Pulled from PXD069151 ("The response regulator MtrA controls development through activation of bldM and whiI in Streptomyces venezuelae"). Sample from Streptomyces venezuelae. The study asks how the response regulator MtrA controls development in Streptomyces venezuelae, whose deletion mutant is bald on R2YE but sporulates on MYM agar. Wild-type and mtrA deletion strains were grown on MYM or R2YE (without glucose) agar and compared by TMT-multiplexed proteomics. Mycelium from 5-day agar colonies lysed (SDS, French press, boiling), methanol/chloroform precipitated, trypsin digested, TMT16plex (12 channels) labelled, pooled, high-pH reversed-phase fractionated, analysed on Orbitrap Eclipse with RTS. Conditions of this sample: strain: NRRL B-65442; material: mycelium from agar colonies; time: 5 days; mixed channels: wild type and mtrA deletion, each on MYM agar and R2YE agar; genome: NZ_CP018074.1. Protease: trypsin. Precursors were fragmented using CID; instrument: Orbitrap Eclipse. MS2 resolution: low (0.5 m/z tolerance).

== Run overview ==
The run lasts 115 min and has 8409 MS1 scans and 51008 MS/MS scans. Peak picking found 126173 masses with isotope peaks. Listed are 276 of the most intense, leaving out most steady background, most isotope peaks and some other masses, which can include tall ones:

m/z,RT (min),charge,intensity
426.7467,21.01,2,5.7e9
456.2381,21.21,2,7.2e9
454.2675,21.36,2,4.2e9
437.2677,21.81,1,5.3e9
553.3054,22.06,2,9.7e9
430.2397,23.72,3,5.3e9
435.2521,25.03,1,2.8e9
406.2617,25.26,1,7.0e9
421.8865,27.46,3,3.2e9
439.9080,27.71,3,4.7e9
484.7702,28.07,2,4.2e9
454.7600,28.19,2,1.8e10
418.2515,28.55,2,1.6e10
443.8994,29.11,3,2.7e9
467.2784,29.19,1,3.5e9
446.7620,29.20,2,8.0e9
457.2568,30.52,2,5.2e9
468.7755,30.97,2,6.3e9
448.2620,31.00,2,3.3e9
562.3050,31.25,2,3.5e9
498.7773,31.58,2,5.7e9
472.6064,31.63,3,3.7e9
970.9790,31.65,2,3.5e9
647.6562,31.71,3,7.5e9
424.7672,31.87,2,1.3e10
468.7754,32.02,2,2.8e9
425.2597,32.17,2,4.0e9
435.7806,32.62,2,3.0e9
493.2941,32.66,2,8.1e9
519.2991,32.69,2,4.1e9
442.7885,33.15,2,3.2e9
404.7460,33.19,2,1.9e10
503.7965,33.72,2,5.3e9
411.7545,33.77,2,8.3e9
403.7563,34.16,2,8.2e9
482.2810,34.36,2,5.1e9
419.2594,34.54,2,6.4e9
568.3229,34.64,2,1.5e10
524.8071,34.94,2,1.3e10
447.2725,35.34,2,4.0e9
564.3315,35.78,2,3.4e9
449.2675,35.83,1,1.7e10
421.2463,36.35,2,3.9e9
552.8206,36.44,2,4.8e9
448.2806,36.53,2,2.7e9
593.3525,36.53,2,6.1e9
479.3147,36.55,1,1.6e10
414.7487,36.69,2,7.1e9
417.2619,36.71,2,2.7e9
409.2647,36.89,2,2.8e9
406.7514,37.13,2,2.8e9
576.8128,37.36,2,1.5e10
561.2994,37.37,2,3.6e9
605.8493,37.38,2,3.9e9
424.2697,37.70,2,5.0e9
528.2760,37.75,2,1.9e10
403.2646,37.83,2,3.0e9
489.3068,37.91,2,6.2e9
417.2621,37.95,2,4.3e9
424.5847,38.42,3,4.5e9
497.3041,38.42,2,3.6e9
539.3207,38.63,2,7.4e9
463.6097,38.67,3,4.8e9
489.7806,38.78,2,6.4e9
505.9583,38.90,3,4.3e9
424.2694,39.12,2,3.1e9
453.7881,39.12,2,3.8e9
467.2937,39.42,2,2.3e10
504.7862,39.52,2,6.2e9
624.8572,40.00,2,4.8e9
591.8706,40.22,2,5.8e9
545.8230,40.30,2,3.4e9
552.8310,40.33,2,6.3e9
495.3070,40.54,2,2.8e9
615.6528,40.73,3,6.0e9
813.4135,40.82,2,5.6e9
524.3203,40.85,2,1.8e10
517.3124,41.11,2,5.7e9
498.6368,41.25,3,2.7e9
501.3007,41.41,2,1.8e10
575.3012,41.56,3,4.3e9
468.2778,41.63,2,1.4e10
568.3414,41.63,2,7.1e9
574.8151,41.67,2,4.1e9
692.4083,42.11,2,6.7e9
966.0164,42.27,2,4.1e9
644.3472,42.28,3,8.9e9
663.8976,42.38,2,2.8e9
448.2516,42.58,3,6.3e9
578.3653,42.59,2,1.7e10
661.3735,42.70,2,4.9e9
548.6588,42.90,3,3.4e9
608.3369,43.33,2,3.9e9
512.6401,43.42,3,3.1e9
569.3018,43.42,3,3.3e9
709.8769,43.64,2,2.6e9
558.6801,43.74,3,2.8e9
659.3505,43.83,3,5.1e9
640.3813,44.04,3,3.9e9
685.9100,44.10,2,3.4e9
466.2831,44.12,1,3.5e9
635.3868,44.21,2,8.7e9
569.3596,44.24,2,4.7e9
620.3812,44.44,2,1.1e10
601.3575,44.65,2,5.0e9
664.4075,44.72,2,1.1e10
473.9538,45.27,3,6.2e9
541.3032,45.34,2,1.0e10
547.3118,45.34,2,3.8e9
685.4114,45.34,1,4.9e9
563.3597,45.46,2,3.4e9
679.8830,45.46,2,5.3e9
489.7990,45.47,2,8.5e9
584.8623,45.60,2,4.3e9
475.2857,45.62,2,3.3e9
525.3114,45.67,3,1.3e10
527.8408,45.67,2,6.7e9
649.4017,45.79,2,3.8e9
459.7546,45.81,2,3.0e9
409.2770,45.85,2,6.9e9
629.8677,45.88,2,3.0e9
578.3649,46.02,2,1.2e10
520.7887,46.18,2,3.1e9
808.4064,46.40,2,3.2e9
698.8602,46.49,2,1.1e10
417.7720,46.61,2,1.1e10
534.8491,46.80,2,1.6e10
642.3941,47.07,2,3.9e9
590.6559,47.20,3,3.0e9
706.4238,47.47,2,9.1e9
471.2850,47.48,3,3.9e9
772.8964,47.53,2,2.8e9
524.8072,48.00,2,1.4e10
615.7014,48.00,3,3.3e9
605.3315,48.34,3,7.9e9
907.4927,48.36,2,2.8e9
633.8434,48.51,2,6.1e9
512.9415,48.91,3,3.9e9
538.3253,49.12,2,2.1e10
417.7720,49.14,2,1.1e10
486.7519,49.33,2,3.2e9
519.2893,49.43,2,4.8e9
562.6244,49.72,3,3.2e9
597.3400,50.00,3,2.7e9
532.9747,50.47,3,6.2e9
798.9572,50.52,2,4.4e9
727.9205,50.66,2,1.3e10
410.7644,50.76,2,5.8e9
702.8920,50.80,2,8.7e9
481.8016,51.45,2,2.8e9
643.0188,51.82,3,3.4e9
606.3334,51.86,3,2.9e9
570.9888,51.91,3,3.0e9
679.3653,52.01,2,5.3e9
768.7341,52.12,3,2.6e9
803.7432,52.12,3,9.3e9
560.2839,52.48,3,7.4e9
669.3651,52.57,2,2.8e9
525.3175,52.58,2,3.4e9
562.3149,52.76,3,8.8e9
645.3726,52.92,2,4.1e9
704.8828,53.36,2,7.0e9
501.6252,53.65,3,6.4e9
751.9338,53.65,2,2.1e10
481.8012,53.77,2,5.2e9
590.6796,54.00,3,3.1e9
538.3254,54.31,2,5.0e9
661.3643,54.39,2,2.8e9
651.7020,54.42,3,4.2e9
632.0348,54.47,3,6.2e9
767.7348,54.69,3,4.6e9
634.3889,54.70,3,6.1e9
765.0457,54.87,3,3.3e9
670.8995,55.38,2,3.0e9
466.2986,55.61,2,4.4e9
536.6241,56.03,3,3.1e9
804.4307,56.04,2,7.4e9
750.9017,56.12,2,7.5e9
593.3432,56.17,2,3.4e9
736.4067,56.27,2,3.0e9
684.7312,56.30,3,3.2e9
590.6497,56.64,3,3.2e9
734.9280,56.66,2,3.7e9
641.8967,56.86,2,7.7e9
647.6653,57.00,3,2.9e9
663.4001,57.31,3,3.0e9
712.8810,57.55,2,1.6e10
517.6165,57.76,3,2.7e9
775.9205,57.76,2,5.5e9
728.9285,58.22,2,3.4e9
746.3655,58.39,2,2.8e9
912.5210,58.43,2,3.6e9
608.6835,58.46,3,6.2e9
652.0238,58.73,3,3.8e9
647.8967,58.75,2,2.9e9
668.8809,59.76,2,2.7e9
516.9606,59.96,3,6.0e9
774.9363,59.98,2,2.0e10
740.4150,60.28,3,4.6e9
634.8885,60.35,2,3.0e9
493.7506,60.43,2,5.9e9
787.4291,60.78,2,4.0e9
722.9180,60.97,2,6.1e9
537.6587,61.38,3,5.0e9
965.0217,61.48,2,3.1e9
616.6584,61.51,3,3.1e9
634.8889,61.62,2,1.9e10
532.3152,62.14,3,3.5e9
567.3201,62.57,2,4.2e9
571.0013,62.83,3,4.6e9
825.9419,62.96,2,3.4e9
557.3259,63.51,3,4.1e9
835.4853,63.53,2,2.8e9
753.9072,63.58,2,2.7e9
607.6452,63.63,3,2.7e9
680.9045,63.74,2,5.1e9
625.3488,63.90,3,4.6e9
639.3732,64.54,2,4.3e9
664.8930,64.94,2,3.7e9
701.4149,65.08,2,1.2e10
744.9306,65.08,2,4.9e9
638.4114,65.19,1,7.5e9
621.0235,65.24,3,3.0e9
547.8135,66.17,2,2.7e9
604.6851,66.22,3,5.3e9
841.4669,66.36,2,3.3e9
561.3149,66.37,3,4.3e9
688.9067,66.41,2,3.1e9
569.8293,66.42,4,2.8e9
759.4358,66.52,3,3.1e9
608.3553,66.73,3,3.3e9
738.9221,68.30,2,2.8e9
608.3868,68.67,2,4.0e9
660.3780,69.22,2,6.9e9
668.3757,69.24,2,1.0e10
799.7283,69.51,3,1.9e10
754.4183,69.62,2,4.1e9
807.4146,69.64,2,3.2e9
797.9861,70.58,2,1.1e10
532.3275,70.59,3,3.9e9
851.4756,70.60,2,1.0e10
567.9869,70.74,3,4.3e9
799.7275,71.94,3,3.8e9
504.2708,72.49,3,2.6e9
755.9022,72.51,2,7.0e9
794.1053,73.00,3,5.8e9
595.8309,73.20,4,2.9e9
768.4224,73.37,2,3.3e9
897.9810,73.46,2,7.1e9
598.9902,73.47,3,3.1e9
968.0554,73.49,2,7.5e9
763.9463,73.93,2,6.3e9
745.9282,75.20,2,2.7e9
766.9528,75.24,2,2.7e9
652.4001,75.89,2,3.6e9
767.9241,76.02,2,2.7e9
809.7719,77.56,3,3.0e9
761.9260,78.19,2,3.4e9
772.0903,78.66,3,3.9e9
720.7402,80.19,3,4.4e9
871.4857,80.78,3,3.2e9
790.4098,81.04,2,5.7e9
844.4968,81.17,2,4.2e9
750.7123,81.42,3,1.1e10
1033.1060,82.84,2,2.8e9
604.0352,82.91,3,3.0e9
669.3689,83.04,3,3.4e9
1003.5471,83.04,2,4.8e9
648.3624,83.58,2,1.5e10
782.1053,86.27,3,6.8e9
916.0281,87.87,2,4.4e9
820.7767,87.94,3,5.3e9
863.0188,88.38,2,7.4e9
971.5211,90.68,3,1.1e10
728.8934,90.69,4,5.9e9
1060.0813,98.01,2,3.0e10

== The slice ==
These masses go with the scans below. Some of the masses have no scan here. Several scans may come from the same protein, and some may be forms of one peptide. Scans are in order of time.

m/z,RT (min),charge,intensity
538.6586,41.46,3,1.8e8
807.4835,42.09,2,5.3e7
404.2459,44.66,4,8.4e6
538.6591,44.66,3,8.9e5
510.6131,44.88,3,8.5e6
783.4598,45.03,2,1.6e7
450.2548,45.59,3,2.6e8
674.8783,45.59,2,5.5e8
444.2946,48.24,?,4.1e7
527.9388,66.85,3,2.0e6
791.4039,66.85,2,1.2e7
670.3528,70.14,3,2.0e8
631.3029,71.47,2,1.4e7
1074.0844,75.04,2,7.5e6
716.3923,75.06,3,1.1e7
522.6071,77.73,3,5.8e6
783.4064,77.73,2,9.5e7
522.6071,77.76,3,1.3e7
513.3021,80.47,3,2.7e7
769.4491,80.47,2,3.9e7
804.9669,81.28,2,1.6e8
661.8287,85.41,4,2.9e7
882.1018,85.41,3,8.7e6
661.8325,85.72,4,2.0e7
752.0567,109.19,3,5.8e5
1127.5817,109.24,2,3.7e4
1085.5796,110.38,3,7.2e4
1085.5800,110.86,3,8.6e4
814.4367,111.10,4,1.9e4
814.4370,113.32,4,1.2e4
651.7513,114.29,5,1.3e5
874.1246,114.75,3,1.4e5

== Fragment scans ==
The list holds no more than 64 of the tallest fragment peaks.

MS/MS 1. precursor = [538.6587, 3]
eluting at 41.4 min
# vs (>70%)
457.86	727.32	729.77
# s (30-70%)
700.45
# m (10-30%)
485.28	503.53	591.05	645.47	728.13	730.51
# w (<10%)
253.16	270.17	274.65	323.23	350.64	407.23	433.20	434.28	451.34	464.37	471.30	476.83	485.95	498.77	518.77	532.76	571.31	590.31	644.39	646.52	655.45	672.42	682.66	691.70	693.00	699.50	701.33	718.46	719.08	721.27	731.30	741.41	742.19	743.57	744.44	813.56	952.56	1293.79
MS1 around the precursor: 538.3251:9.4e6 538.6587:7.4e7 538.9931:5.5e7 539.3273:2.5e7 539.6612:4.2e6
Peptide candidates:
* [+304.2071]-EHELRPPK[+304.2071] (confidence 99%)
Protein: AAA ATPase forming ring-shaped complexes (arc, A0A5P2DX61)
Assignments:
y3++: 323.23
b1: 434.28
y1: 451.34
y5++: 457.86
b5++: 485.28
precursor-H2O+++: 532.76
y7++: 591.05
y3: 645.47
y3 13C: 646.52
b3: 700.45
b3 13C: 701.33
b4: 813.56

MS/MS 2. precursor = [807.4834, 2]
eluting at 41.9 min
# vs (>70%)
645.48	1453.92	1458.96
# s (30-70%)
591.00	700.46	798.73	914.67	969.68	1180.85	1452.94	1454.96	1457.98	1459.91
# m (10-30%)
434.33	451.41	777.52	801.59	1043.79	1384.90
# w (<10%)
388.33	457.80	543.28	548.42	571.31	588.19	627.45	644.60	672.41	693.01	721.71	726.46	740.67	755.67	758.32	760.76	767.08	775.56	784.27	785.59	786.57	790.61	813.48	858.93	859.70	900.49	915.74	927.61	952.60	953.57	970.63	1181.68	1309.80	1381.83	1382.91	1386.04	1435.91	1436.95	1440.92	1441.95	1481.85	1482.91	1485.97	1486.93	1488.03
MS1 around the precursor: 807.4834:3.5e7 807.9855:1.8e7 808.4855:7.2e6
The same neutral mass as scan 1, in a different charge state. Shared peaks include that scan's b1, b3, b4, y1, y3 and y7++.
Peptide candidates:
* [+304.2071]-EHELRPPK[+304.2071] (confidence 99%)
Protein: AAA ATPase forming ring-shaped complexes (arc, A0A5P2DX61)
Assignments:
b1: 434.33
y1: 451.41
y2: 548.42
b2: 571.31
y7++: 591.00
y3-H2O: 627.45
y3: 645.48
a3: 672.41
b3: 700.46
a4: 785.59
precursor-H2O++: 798.73
y4: 801.59
b4: 813.48
y5: 914.67
y5 13C: 915.74
b5-NH3: 952.60
b5-NH3 13C: 953.57
b5: 969.68
b5 13C: 970.63
y6: 1043.79
y7: 1180.85
y7 13C: 1181.68

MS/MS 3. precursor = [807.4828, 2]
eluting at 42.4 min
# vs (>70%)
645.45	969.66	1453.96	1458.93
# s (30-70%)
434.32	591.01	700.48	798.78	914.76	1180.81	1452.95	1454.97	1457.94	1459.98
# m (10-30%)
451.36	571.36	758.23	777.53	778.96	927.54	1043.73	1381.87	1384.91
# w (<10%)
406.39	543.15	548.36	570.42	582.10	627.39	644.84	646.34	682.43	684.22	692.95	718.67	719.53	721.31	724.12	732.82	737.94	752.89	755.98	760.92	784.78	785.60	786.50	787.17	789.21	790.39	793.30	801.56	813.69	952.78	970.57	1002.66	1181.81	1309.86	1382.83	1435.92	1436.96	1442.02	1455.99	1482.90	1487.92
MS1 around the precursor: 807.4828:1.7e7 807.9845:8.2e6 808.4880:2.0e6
Same precursor as scan 2. Recurring here: scan 2's y1, y2, y3, y4, y5, y6, y7 and y7++.
Peptide candidates:
* [+304.2071]-EHELRPPK[+304.2071] (confidence 99%)
Protein: AAA ATPase forming ring-shaped complexes (arc, A0A5P2DX61)
Assignments:
a1: 406.39
b1: 434.32
y1: 451.36
y2: 548.36
b2: 571.36
y7++: 591.01
y3-H2O: 627.39
y3: 645.45
y3 13C: 646.34
b3-H2O: 682.43
b3: 700.48
precursor-H2O++: 798.78
y4: 801.56
b4: 813.69
y5: 914.76
b5: 969.66
b5 13C: 970.57
y6: 1043.73
y7: 1180.81
y7 13C: 1181.81

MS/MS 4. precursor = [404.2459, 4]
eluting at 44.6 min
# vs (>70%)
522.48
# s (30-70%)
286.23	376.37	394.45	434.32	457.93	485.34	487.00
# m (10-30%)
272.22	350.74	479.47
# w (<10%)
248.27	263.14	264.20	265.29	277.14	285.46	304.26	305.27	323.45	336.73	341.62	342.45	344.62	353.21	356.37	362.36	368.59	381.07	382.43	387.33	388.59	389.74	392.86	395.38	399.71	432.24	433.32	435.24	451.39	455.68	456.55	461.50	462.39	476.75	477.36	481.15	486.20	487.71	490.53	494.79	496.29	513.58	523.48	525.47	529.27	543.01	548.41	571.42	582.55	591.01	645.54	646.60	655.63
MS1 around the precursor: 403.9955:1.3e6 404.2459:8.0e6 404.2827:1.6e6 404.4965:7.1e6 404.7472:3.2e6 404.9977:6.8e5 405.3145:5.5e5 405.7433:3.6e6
Same neutral mass as scan 1, at another charge, but 3 min later. Recurring here: that scan's b1, b5++, y1, y3 and y5++.
Peptide candidates:
* [+304.2071]-EHELRPPK[+304.2071] (confidence 99%)
Protein: AAA ATPase forming ring-shaped complexes (arc, A0A5P2DX61)
Assignments:
b2++: 286.23
b3++: 350.74
y7+++: 394.45
b1: 434.32
b1 13C: 435.24
y1: 451.39
y5++: 457.93
b5++: 485.34
y6++: 522.48
y2: 548.41
b2: 571.42
y3: 645.54

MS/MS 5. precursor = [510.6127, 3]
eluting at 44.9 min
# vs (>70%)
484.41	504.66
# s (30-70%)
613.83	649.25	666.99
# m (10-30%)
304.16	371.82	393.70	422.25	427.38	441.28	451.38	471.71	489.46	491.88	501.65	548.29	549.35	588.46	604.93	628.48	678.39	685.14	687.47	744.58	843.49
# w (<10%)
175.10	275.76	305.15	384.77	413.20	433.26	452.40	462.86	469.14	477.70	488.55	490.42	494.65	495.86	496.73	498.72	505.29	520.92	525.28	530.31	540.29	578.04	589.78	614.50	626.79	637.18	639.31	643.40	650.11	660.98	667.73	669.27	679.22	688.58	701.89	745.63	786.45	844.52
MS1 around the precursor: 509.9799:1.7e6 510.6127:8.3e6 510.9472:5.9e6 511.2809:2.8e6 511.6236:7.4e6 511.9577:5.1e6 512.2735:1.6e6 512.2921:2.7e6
Peptide candidates:
* [+304.2071]-ALVVGHTDEER (confidence 99%)
Protein: AAA ATPase forming ring-shaped complexes (arc, A0A5P2DX61)
Assignments:
y1: 175.10
y2: 304.16
y6++: 393.70
y7++: 422.25
y3: 433.26
b6++: 441.28
y8++: 471.71
b2: 489.46
b2 13C: 490.42
b7++: 491.88
precursor-H2O+++: 504.66
y4-H2O: 530.31
y4: 548.29
b8++: 549.35
y10++: 578.04
b3: 588.46
b9-H2O++: 604.93
b9++: 613.83
y5: 649.25
y5 13C: 650.11
b10++: 678.39
b4: 687.47
b4 13C: 688.58
b5: 744.58
b5 13C: 745.63
y6: 786.45
y7: 843.49
y7 13C: 844.52

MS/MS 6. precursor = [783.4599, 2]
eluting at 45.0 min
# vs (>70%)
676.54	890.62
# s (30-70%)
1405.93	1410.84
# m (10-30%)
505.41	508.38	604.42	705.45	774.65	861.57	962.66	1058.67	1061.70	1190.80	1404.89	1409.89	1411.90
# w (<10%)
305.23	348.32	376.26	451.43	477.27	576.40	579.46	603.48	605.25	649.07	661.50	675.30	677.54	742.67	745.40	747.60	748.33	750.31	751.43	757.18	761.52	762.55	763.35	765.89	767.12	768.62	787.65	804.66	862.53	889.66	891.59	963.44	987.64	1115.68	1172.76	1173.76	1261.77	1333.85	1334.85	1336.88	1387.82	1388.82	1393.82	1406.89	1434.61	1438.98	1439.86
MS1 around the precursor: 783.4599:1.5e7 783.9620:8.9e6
Peptide candidates:
* [+304.2071]-AEVTGQPAGK[+304.2071] (confidence 99%)
Protein: AAA ATPase forming ring-shaped complexes (arc, A0A5P2DX61)
Assignments:
a1: 348.32
b1: 376.26
y1: 451.43
a2: 477.27
b2: 505.41
y2: 508.38
a3: 576.40
y3: 579.46
b3: 604.42
b3 13C: 605.25
y4: 676.54
b4: 705.45
b5: 762.55
precursor-H2O++: 774.65
y5-NH3: 787.65
y5: 804.66
y6: 861.57
b6: 890.62
b6 13C: 891.59
y7: 962.66
b7: 987.64
b8: 1058.67
y8: 1061.70
b9: 1115.68
y9-H2O: 1172.76
y9: 1190.80

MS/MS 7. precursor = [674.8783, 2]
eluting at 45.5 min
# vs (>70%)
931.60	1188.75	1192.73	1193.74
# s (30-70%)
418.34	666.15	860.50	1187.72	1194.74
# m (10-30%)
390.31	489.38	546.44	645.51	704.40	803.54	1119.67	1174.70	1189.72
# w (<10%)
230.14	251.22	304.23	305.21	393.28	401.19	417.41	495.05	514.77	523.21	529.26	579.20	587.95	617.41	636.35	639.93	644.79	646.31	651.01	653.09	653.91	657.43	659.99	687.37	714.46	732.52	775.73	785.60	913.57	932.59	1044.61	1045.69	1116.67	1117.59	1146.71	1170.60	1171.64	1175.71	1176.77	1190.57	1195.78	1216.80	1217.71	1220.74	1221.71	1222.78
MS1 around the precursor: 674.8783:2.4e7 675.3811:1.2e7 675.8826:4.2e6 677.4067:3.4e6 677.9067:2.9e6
Peptide candidates:
* [+304.2071]-LAGVSAQNER (confidence 99%)
Protein: AAA ATPase forming ring-shaped complexes (arc, A0A5P2DX61)
Assignments:
y2: 304.23
a1: 390.31
y3-NH3: 401.19
b1 or y3: 418.34
b2: 489.38
b3 or y4: 546.44
b4: 645.51
b4 13C: 646.31
precursor-H2O++: 666.15
y6: 704.40
b5-H2O: 714.46
b5: 732.52
b6-H2O: 785.60
b6 or y7: 803.54
y8: 860.50
y9 or b7: 931.60
b8: 1045.69
b9: 1174.70
b9 13C: 1175.71

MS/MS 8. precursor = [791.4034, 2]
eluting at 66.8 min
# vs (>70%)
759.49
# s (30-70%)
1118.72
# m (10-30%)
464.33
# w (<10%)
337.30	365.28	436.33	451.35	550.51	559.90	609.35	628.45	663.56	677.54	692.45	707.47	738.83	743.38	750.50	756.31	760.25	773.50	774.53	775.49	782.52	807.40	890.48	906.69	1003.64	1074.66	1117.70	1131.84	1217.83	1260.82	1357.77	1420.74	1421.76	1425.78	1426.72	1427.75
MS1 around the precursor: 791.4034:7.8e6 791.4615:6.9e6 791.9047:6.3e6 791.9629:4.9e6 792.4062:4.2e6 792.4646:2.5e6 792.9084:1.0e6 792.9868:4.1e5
Peptide candidates:
* [+304.2071]-GGAGIDDLAWM[+15.9949]R (confidence 90%)
Protein: Nicotinate-nucleotide--dimethylbenzimidazole phosphoribosyltransferase (cobT, A0A5P2AWJ8)
Assignments:
y5: 692.45
b6: 775.49
precursor-H2O++: 782.52
y6: 807.40
b7: 890.48
b8: 1003.64
b9: 1074.66

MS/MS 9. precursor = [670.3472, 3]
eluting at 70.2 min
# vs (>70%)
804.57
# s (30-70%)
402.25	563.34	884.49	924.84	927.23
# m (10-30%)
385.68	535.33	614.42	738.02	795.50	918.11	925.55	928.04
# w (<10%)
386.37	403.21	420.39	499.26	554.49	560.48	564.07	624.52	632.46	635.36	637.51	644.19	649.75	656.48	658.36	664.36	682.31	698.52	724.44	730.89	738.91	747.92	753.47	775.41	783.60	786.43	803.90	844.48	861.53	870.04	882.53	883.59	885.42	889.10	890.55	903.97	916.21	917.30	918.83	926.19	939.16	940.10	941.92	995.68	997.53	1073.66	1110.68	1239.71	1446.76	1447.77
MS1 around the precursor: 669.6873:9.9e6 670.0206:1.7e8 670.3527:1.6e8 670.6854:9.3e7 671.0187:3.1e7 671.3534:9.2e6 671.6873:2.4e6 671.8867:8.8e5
Peptide candidates:
* [+304.2071]-DDFSDLIERPDGGIR (confidence 99%)
Protein: Nicotinate-nucleotide--dimethylbenzimidazole phosphoribosyltransferase (cobT, A0A5P2AWJ8)
Assignments:
y7++: 385.68
y4: 402.25
y4 13C: 403.21
b1: 420.39
b2: 535.33
y10++: 563.34
y6: 614.42
b9++: 698.52
y13++ or b10-H2O++: 738.02
y7-NH3: 753.47
y14++ or b11-H2O++: 795.50
b11++: 804.57
b13++: 861.53
y8-NH3: 882.53
b5: 884.49
b5 13C: 885.42
b14++: 918.11
b6: 997.53
b7: 1110.68
b8: 1239.71

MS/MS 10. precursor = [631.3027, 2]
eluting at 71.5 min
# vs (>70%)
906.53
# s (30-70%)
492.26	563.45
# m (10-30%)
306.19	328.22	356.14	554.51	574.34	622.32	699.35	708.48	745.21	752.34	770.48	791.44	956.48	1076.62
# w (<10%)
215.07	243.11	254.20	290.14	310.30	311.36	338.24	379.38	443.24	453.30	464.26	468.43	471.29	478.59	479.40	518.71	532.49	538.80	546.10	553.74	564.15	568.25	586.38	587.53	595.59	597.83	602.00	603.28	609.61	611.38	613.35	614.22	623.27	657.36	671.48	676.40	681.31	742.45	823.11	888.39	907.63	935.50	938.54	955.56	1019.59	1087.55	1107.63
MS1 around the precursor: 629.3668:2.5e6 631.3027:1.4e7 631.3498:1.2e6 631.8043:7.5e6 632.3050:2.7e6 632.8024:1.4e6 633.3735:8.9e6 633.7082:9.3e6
Peptide candidates:
* GGAGIDDLAWMR (confidence 99%)
Protein: Nicotinate-nucleotide--dimethylbenzimidazole phosphoribosyltransferase (cobT, A0A5P2AWJ8)
Assignments:
b4: 243.11
y2: 306.19
a5: 328.22
b5: 356.14
b6: 471.29
y3: 492.26
y9++: 538.80
y4: 563.45
b7-H2O: 568.25
y10++: 574.34
b7: 586.38
b7 13C: 587.53
precursor-H2O++: 622.32
y5: 676.40
b8-H2O: 681.31
b8: 699.35
b9-H2O: 752.34
b9: 770.48
y6: 791.44
y7-H2O: 888.39
y7: 906.53
y7 13C: 907.63
b10-H2O: 938.54
b10: 956.48
y8: 1019.59
y9: 1076.62
b11: 1087.55

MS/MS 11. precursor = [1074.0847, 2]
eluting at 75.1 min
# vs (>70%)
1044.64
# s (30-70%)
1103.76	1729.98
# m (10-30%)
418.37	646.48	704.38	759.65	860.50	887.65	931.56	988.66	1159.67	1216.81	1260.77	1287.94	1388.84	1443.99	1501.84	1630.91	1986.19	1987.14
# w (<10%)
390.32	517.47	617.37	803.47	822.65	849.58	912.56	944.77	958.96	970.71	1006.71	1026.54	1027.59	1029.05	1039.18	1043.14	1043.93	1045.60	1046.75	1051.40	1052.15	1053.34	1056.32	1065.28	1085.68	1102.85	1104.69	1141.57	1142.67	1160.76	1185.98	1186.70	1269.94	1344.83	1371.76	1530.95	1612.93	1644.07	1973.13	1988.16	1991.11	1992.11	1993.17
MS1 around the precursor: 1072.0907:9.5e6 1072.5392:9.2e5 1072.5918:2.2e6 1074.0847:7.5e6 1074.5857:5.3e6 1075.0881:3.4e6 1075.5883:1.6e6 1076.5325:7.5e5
Relative to scan 7, the neutral mass is about 798.41 Da heavier. Recurring here: that scan's y6 and y8. Shifted by that mass: that scan's b2 to 1287.94 (b9 here), b4 to 1443.99 (b11 here), b5 to 1530.95 (b12 here), b9 to 1973.13 (b16 here).
Peptide candidates:
* [+304.2071]-IVELQTN[+0.9840]LAGVSAQNER (confidence 99%)
Protein: AAA ATPase forming ring-shaped complexes (arc, A0A5P2DX61)
Assignments:
a1: 390.32
b1 or y3: 418.37
b2: 517.47
y5: 617.37
b3: 646.48
y6: 704.38
b4: 759.65
y7: 803.47
y8: 860.50
b5: 887.65
y9: 931.56
b6-H2O: 970.71
b6: 988.66
y10-H2O: 1026.54
y10-NH3: 1027.59
y10: 1044.64
y10 13C: 1045.60
precursor-H2O++: 1065.28
b7-H2O: 1085.68
b7: 1103.76
b7 13C: 1104.69
y11-H2O: 1141.57
y11: 1159.67
y11 13C: 1160.76
b8: 1216.81
y12: 1260.77
b9-H2O: 1269.94
b9: 1287.94
b10: 1344.83
y13-NH3: 1371.76
y13: 1388.84
b11: 1443.99
y14: 1501.84
b12: 1530.95
y15-H2O: 1612.93
y15: 1630.91
y16: 1729.98
b16: 1973.13

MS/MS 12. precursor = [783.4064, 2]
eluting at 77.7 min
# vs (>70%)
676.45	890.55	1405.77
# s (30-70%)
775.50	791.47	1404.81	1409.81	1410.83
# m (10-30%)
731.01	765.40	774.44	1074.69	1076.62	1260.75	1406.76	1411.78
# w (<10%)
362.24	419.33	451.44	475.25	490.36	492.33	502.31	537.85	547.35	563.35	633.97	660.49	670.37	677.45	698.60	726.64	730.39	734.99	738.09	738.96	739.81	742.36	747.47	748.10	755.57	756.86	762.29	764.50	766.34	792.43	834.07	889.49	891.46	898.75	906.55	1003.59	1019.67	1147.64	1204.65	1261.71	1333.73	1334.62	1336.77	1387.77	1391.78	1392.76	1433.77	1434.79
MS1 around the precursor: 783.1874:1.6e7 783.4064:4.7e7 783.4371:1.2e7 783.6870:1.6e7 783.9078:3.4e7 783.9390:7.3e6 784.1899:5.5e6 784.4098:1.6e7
Compared with scan 10, this peptide measures about 304.21 Da heavier. The peaks in common include scan 10's y3, y4, y5, y6, y7, y8 and y9. Moved by the same mass: that scan's b4 to 547.35, b5 to 660.49, b6 to 775.50, b7 to 890.55, b8 to 1003.59.
Peptide candidates:
* [+304.2071]-GGAGIDDLAWMR (confidence 99%)
Protein: Nicotinate-nucleotide--dimethylbenzimidazole phosphoribosyltransferase (cobT, A0A5P2AWJ8)
Assignments:
b1: 362.24
b2: 419.33
y3-NH3: 475.25
b3: 490.36
y3: 492.33
b4: 547.35
y4: 563.35
b5: 660.49
y5: 676.45
y5 13C: 677.45
a6: 747.47
b6: 775.50
y6: 791.47
y6 13C: 792.43
y7-NH3: 889.49
b7: 890.55
b7 13C: 891.46
y7: 906.55
b8: 1003.59
y8: 1019.67
b9: 1074.69
y9: 1076.62
y10: 1147.64
y11: 1204.65
b10: 1260.75
b10 13C: 1261.71
b11: 1391.78
b11 13C: 1392.76

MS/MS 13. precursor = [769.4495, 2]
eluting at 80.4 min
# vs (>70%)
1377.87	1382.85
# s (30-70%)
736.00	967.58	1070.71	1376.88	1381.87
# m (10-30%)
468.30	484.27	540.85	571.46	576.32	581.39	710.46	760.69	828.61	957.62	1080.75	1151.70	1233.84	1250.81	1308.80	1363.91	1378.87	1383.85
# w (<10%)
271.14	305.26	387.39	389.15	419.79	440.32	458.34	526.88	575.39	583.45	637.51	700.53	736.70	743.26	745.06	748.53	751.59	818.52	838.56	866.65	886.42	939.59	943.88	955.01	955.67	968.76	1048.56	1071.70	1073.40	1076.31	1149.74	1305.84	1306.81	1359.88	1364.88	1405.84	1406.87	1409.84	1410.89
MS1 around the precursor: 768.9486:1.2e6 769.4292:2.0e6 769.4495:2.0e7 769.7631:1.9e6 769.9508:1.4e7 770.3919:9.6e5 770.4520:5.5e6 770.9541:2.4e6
Peptide candidates:
* [+304.2071]-YLEQEIAVLR (confidence 99%)
Protein: AAA ATPase forming ring-shaped complexes (arc, A0A5P2DX61)
Assignments:
y3: 387.39
y4: 458.34
b1: 468.30
y5: 571.46
b2: 581.39
y6: 700.53
b3: 710.46
precursor-H2O++: 760.69
y7: 828.61
b4: 838.56
y8: 957.62
b5: 967.58
b5 13C: 968.76
y9: 1070.71
y9 13C: 1071.70
b6: 1080.75
b7: 1151.70
b8-NH3: 1233.84
b8: 1250.81
b9: 1363.91
b9 13C: 1364.88

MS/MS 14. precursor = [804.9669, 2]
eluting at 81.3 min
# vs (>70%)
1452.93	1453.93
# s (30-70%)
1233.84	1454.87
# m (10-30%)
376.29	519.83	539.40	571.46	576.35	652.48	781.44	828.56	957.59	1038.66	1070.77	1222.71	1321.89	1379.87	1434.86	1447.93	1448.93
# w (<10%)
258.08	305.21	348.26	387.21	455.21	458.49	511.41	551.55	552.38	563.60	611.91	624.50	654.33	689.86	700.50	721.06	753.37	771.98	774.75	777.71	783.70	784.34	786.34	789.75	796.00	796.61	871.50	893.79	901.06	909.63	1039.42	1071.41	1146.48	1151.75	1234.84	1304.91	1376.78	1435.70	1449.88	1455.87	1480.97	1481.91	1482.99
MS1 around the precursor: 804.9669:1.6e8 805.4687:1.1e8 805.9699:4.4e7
Compared with scan 13, this peptide measures about 71.03 Da heavier. The peaks in common include scan 13's y3, y4, y5, y6, y7, y8 and y9. Shifted by that mass: that scan's b1 to 539.40 (b2 here), b2 to 652.48 (b3 here), b3 to 781.44 (b4 here), b4 to 909.63 (b5 here), b5 to 1038.66 (b6 here).
Peptide candidates:
* [+304.2071]-AYLEQEIAVLR (confidence 99%)
Protein: AAA ATPase forming ring-shaped complexes (arc, A0A5P2DX61)
Assignments:
a1: 348.26
b1: 376.29
y3: 387.21
y4: 458.49
a2: 511.41
b2: 539.40
y5: 571.46
a3: 624.50
b3: 652.48
y6: 700.50
b4: 781.44
precursor-H2O++: 796.00
y7: 828.56
b5: 909.63
y8: 957.59
b6: 1038.66
y9: 1070.77
b7: 1151.75
b8: 1222.71
y10: 1233.84
y10 13C: 1234.84
b9-NH3: 1304.91
b9: 1321.89
b10: 1434.86
b10 13C: 1435.70

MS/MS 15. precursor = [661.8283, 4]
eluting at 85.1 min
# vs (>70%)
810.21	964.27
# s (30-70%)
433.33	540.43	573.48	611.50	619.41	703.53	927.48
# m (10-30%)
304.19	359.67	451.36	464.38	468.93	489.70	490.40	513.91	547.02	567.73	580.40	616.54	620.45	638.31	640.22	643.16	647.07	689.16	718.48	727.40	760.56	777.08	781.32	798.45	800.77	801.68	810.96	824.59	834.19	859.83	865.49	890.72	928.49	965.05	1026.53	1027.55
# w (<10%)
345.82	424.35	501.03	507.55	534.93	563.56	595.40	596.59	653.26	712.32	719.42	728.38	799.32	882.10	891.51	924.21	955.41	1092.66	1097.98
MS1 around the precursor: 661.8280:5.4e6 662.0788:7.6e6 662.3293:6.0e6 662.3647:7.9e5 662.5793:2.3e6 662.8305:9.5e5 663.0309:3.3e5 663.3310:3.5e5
Peptide candidates:
* [+304.2071]-GQEVM[+15.9949]LNEALNVVEAM[+15.9949]EFER (confidence 99%)
Protein: AAA ATPase forming ring-shaped complexes (arc, A0A5P2DX61)
Assignments:
y2: 304.19
y3-H2O or b5++: 433.33
y3: 451.36
y7++: 464.38
b2: 490.40
y8++: 513.91
y9++: 563.56
y4: 580.40
b8++ or y10-H2O++: 611.50
b3: 619.41
b10++: 703.53
y12++: 712.32
b4: 718.48
b4 13C: 719.42
y5: 727.40
y5 13C: 728.38
b11++: 760.56
y13++: 777.08
y6: 798.45
y6 13C: 799.32
b12++: 810.21
y14++: 834.19
b13++: 859.83
b5: 865.49
y15++: 890.72
b14++: 924.21
y7: 927.48
y7 13C: 928.49
y16++: 964.27
y8: 1026.53
y8 13C: 1027.55
b7: 1092.66

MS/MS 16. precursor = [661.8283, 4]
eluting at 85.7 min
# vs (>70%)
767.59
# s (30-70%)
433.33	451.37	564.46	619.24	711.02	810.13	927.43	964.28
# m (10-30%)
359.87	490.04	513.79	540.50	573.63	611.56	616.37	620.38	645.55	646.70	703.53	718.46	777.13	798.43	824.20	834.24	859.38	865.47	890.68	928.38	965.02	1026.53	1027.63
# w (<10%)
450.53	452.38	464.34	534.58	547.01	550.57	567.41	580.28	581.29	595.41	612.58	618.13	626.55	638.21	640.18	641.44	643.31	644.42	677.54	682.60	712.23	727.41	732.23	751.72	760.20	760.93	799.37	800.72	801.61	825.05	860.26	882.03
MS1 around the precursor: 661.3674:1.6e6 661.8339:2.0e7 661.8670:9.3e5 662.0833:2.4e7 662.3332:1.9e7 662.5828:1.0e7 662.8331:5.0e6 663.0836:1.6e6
Same precursor as scan 15. Recurring here: scan 15's y7, y7++, y8, y8++, y13++, y14++, y15++ and y16++.
Peptide candidates:
* [+304.2071]-GQEVM[+15.9949]LNEALNVVEAM[+15.9949]EFER (confidence 99%)
Protein: AAA ATPase forming ring-shaped complexes (arc, A0A5P2DX61)
Assignments:
b5++ or y3-H2O: 433.33
y3: 451.37
y3 13C: 452.38
y7++: 464.34
y8++: 513.79
y4: 580.28
y10-H2O++ or b8++: 611.56
b3: 619.24
b10++ or y12-H2O++: 703.53
b4: 718.46
y5: 727.41
y13++: 777.13
y6: 798.43
y6 13C: 799.37
b12++: 810.13
y14++: 834.24
b13++: 859.38
b5: 865.47
y15++: 890.68
y7: 927.43
y7 13C: 928.38
y16++: 964.28
y8: 1026.53

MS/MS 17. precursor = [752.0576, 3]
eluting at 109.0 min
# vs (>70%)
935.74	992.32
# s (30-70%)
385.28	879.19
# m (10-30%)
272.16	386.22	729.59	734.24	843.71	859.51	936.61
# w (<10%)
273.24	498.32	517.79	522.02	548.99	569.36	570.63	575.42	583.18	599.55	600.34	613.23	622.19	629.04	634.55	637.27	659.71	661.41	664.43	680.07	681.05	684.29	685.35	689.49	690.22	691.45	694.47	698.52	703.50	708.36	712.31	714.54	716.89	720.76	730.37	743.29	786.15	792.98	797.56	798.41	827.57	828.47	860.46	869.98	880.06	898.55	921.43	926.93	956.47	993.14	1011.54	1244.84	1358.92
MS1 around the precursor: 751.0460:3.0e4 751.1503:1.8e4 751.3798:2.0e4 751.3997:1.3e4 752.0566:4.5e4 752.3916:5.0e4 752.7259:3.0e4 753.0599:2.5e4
Peptide candidates:
* [+304.2071]-YDFEPSAEDVLDALLPR (confidence 99%)
Protein: ATP synthase gamma chain (atpG, A0A5P2BMB3)
Assignments:
y2: 272.16
y3: 385.28
y3 13C: 386.22
y4: 498.32
y5: 569.36
b9++: 680.07
y6: 684.29
y6 13C: 685.35
y13++: 698.52
b3-H2O: 712.31
b10++: 729.59
b11++: 786.15
y7: 797.56
b12++: 843.71
b4: 859.51
b4 13C: 860.46
b13-H2O++: 869.98
b13++: 879.19
b14++: 935.74
b5: 956.47
b15++: 992.32
y9: 1011.54

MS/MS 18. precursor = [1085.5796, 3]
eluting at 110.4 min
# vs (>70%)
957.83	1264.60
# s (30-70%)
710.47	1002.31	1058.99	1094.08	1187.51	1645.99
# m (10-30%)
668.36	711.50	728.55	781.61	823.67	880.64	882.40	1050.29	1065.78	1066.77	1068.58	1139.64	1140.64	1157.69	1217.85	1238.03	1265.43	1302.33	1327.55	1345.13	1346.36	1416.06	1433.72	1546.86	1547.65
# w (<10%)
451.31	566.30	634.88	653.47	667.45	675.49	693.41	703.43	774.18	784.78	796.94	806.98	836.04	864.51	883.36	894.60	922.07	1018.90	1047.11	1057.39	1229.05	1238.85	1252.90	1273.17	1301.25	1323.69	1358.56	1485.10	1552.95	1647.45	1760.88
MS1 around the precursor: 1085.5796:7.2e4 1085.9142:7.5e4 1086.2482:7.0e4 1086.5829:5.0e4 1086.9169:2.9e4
Peptide candidates:
* [+304.2071]-QAEITQEISEIVGGTAALADATAGSDK[+304.2071] (confidence 99%)
Protein: ATP synthase gamma chain (atpG, A0A5P2BMB3)
Assignments:
y1: 451.31
y2: 566.30
y3: 653.47
y4-NH3: 693.41
y4: 710.47
y4 13C: 711.50
b4-H2O: 728.55
b11++: 774.18
y5: 781.61
b12++: 823.67
y6-H2O: 864.51
b14++: 880.64
y6: 882.40
y6 13C: 883.36
b15-H2O++: 922.07
b16-H2O++: 957.83
b17++: 1002.31
b18++: 1058.99
y8: 1068.58
b19++: 1094.08
y9: 1139.64
y21++: 1140.64
b21++: 1187.51
b8: 1217.85
b22++: 1238.03
b23-H2O++: 1264.60
b23++: 1273.17
y11: 1323.69
b25++: 1345.13
b10: 1433.72
b11: 1546.86
y14: 1552.95
b12: 1645.99

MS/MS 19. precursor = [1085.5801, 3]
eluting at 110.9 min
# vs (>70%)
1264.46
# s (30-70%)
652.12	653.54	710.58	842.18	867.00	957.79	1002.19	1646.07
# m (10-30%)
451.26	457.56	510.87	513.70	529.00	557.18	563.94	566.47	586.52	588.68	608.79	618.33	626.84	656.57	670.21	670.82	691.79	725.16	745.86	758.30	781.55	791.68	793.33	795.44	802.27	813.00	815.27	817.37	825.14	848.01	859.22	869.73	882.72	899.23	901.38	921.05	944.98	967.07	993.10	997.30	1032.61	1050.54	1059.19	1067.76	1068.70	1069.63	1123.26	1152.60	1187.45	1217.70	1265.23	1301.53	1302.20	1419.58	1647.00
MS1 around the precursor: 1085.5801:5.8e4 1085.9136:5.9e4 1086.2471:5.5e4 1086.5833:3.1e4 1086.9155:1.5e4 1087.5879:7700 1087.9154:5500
The same precursor as scan 18. Recurring here: that scan's b17++, b21++, y2, y3, y4, y5, y6 and y8.
Peptide candidates:
* [+304.2071]-QAEITQEISEIVGGTAALADATAGSDK[+304.2071] (confidence 90%)
Protein: ATP synthase gamma chain (atpG, A0A5P2BMB3)
Assignments:
y2: 566.47
y3: 653.54
y4: 710.58
y5: 781.55
y6: 882.72
b16-H2O++: 957.79
b17++: 1002.19
y8: 1068.70
y8 13C: 1069.63
b21++: 1187.45
b8: 1217.70
b23-H2O++: 1264.46
b12: 1646.07
b12 13C: 1647.00

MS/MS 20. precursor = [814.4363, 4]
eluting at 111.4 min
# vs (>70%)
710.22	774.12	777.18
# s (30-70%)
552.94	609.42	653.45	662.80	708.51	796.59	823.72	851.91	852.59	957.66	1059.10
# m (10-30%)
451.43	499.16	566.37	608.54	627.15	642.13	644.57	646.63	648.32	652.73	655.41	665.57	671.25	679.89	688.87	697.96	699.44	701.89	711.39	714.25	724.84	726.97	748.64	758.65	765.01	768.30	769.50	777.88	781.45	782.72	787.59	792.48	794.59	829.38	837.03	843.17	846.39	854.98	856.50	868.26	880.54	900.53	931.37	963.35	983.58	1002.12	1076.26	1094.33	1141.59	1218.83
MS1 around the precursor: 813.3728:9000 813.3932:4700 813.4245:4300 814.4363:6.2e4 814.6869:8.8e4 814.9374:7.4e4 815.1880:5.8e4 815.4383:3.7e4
The same neutral mass as scan 18, at another charge. The peaks in common include that scan's b14++, b17++, b19++, y1, y2, y3, y4 and y5.
Peptide candidates:
* [+304.2071]-QAEITQEISEIVGGTAALADATAGSDK[+304.2071] (confidence 90%)
Protein: ATP synthase gamma chain (atpG, A0A5P2BMB3)
Assignments:
y1: 451.43
y2: 566.37
y3: 653.45
y4: 710.22
y4 13C: 711.39
y13++: 748.64
y14++: 777.18
y5: 781.45
b5-H2O: 829.38
b13++: 851.91
y16++: 854.98
b14++: 880.54
b16-H2O++ or b6-H2O: 957.66
b17++: 1002.12
y20++: 1076.26
b19++: 1094.33

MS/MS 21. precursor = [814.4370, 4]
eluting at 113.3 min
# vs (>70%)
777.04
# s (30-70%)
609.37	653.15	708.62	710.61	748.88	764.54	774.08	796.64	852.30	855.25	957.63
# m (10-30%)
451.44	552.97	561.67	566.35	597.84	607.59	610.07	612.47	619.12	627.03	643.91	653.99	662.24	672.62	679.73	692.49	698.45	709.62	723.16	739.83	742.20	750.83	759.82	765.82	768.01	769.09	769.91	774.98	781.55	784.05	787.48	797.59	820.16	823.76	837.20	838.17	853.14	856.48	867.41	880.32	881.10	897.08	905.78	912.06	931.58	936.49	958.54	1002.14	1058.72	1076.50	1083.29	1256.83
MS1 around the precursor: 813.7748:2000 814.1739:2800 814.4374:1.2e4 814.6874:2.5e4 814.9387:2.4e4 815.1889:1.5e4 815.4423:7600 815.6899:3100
Same neutral mass as scan 19, at another charge, but 2 min later. The peaks in common include that scan's b17++, y2, y4 and y5.
Peptide candidates:
* [+304.2071]-QAEITQEISEIVGGTAALADATAGSDK[+304.2071] (confidence 90%)
Protein: ATP synthase gamma chain (atpG, A0A5P2BMB3)
Assignments:
y1: 451.44
y2: 566.35
y10++: 627.03
y3 or b9++: 653.15
y4: 710.61
y13++: 748.88
b11++: 774.08
y14++: 777.04
y5: 781.55
b13++: 852.30
y16++: 855.25
y7-NH3: 936.49
b16-H2O++ or b6-H2O: 957.63
b17++: 1002.14
b18++: 1058.72
y20++ or a7: 1076.50

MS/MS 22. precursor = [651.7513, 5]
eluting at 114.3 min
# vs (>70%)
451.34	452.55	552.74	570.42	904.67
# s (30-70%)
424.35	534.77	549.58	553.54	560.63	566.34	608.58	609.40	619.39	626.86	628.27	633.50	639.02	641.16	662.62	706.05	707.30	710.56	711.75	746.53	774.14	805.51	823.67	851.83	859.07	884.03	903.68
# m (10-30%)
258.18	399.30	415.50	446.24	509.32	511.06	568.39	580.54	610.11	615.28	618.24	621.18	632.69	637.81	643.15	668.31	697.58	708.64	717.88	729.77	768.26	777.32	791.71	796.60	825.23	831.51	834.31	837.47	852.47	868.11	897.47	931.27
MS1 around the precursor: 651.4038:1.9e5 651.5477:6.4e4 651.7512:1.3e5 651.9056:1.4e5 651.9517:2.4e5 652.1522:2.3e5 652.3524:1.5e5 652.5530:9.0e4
The same neutral mass as scan 21, at another charge. The peaks in common include scan 21's y1, y2, y4 and y14++.
Peptide candidates:
* [+304.2071]-QAEITQEISEIVGGTAALADATAGSDK[+304.2071] (confidence 90%)
Protein: ATP synthase gamma chain (atpG, A0A5P2BMB3)
Assignments:
y1: 451.34
y2: 566.34
b3: 633.50
y4: 710.56
b4: 746.53
y14++: 777.32
y15++: 805.51
b15++: 931.27

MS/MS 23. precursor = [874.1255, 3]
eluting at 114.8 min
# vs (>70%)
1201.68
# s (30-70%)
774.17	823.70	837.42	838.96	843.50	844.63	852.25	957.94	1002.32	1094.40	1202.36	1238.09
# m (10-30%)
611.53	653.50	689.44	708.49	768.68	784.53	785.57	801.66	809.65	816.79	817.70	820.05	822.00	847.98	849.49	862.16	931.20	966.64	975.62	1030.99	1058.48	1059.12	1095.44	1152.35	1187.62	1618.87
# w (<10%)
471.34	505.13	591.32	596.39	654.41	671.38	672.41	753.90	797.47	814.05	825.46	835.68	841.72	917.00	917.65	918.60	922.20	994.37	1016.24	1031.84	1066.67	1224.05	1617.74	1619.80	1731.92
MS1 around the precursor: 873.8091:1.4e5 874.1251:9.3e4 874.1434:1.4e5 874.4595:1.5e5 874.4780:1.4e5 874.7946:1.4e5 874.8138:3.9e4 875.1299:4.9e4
Relative to scan 20, the neutral mass is about 634.36 Da lighter. The peaks in common include that scan's b13++, b17++ and b19++.
Peptide candidates:
* [+304.2071]-QAEITQEISEIVGGTAALADATAG (confidence 90%)
Protein: ATP synthase gamma chain (atpG, A0A5P2BMB3)
Assignments:
y6: 505.13
y8-H2O: 671.38
y8: 689.44
b11++: 774.17
b12++: 823.70
b13++: 852.25
b15-H2O++: 922.20
b15++: 931.20
b16-H2O++: 957.94
b16++: 966.64
b6 or y12: 975.62
b17++: 1002.32
b18++: 1058.48
b19++: 1094.40
y14: 1187.62
b22++: 1238.09

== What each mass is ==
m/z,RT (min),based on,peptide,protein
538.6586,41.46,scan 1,[+304.2071]-EHELRPPK[+304.2071],arc
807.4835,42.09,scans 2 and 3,[+304.2071]-EHELRPPK[+304.2071],arc
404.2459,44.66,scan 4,[+304.2071]-EHELRPPK[+304.2071],arc
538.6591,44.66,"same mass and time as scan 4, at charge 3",[+304.2071]-EHELRPPK[+304.2071],arc
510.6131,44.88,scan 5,[+304.2071]-ALVVGHTDEER,arc
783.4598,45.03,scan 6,[+304.2071]-AEVTGQPAGK[+304.2071],arc
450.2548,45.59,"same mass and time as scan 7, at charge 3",[+304.2071]-LAGVSAQNER,arc
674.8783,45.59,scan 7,[+304.2071]-LAGVSAQNER,arc
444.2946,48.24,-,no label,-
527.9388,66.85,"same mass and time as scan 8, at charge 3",[+304.2071]-GGAGIDDLAWM[+15.9949]R,cobT
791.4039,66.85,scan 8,[+304.2071]-GGAGIDDLAWM[+15.9949]R,cobT
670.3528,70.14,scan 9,[+304.2071]-DDFSDLIERPDGGIR,cobT
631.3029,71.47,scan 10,GGAGIDDLAWMR,cobT
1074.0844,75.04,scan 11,[+304.2071]-IVELQTN[+0.9840]LAGVSAQNER,arc
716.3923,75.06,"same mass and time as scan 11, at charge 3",[+304.2071]-IVELQTN[+0.9840]LAGVSAQNER,arc
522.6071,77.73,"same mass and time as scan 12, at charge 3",[+304.2071]-GGAGIDDLAWMR,cobT
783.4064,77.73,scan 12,[+304.2071]-GGAGIDDLAWMR,cobT
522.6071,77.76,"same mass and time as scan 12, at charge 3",[+304.2071]-GGAGIDDLAWMR,cobT
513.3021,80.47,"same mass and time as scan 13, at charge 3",[+304.2071]-YLEQEIAVLR,arc
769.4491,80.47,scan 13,[+304.2071]-YLEQEIAVLR,arc
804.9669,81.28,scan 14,[+304.2071]-AYLEQEIAVLR,arc
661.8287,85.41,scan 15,[+304.2071]-GQEVM[+15.9949]LNEALNVVEAM[+15.9949]EFER,arc
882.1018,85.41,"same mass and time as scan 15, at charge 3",[+304.2071]-GQEVM[+15.9949]LNEALNVVEAM[+15.9949]EFER,arc
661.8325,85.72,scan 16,[+304.2071]-GQEVM[+15.9949]LNEALNVVEAM[+15.9949]EFER,arc
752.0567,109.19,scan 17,[+304.2071]-YDFEPSAEDVLDALLPR,atpG
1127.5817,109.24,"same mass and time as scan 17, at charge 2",[+304.2071]-YDFEPSAEDVLDALLPR,atpG
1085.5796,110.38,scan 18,[+304.2071]-QAEITQEISEIVGGTAALADATAGSDK[+304.2071],atpG
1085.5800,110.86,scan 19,[+304.2071]-QAEITQEISEIVGGTAALADATAGSDK[+304.2071],atpG
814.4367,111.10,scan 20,[+304.2071]-QAEITQEISEIVGGTAALADATAGSDK[+304.2071],atpG
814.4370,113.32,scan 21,[+304.2071]-QAEITQEISEIVGGTAALADATAGSDK[+304.2071],atpG
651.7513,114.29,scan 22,[+304.2071]-QAEITQEISEIVGGTAALADATAGSDK[+304.2071],atpG
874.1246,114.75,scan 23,[+304.2071]-QAEITQEISEIVGGTAALADATAG,atpG

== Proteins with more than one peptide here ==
- Scans 1, 2, 3, 4, 5, 6, 7, 11, 13, 14, 15 and 16: 8 peptides of AAA ATPase forming ring-shaped complexes (arc, A0A5P2DX61). These scans cover residues 26-36, 53-69, 135-154, 171-181, 260-267 and 295-304 of its 588 residues.
- Scans 8, 9, 10 and 12: 2 peptides of Nicotinate-nucleotide--dimethylbenzimidazole phosphoribosyltransferase (cobT, A0A5P2AWJ8). These scans cover residues 4-18 and 204-215 of its 358 residues.
- Scans 17, 18, 19, 20, 21, 22 and 23: 3 peptides of ATP synthase gamma chain (atpG, A0A5P2BMB3). These scans cover residues 216-232 and 280-306 of its 306 residues.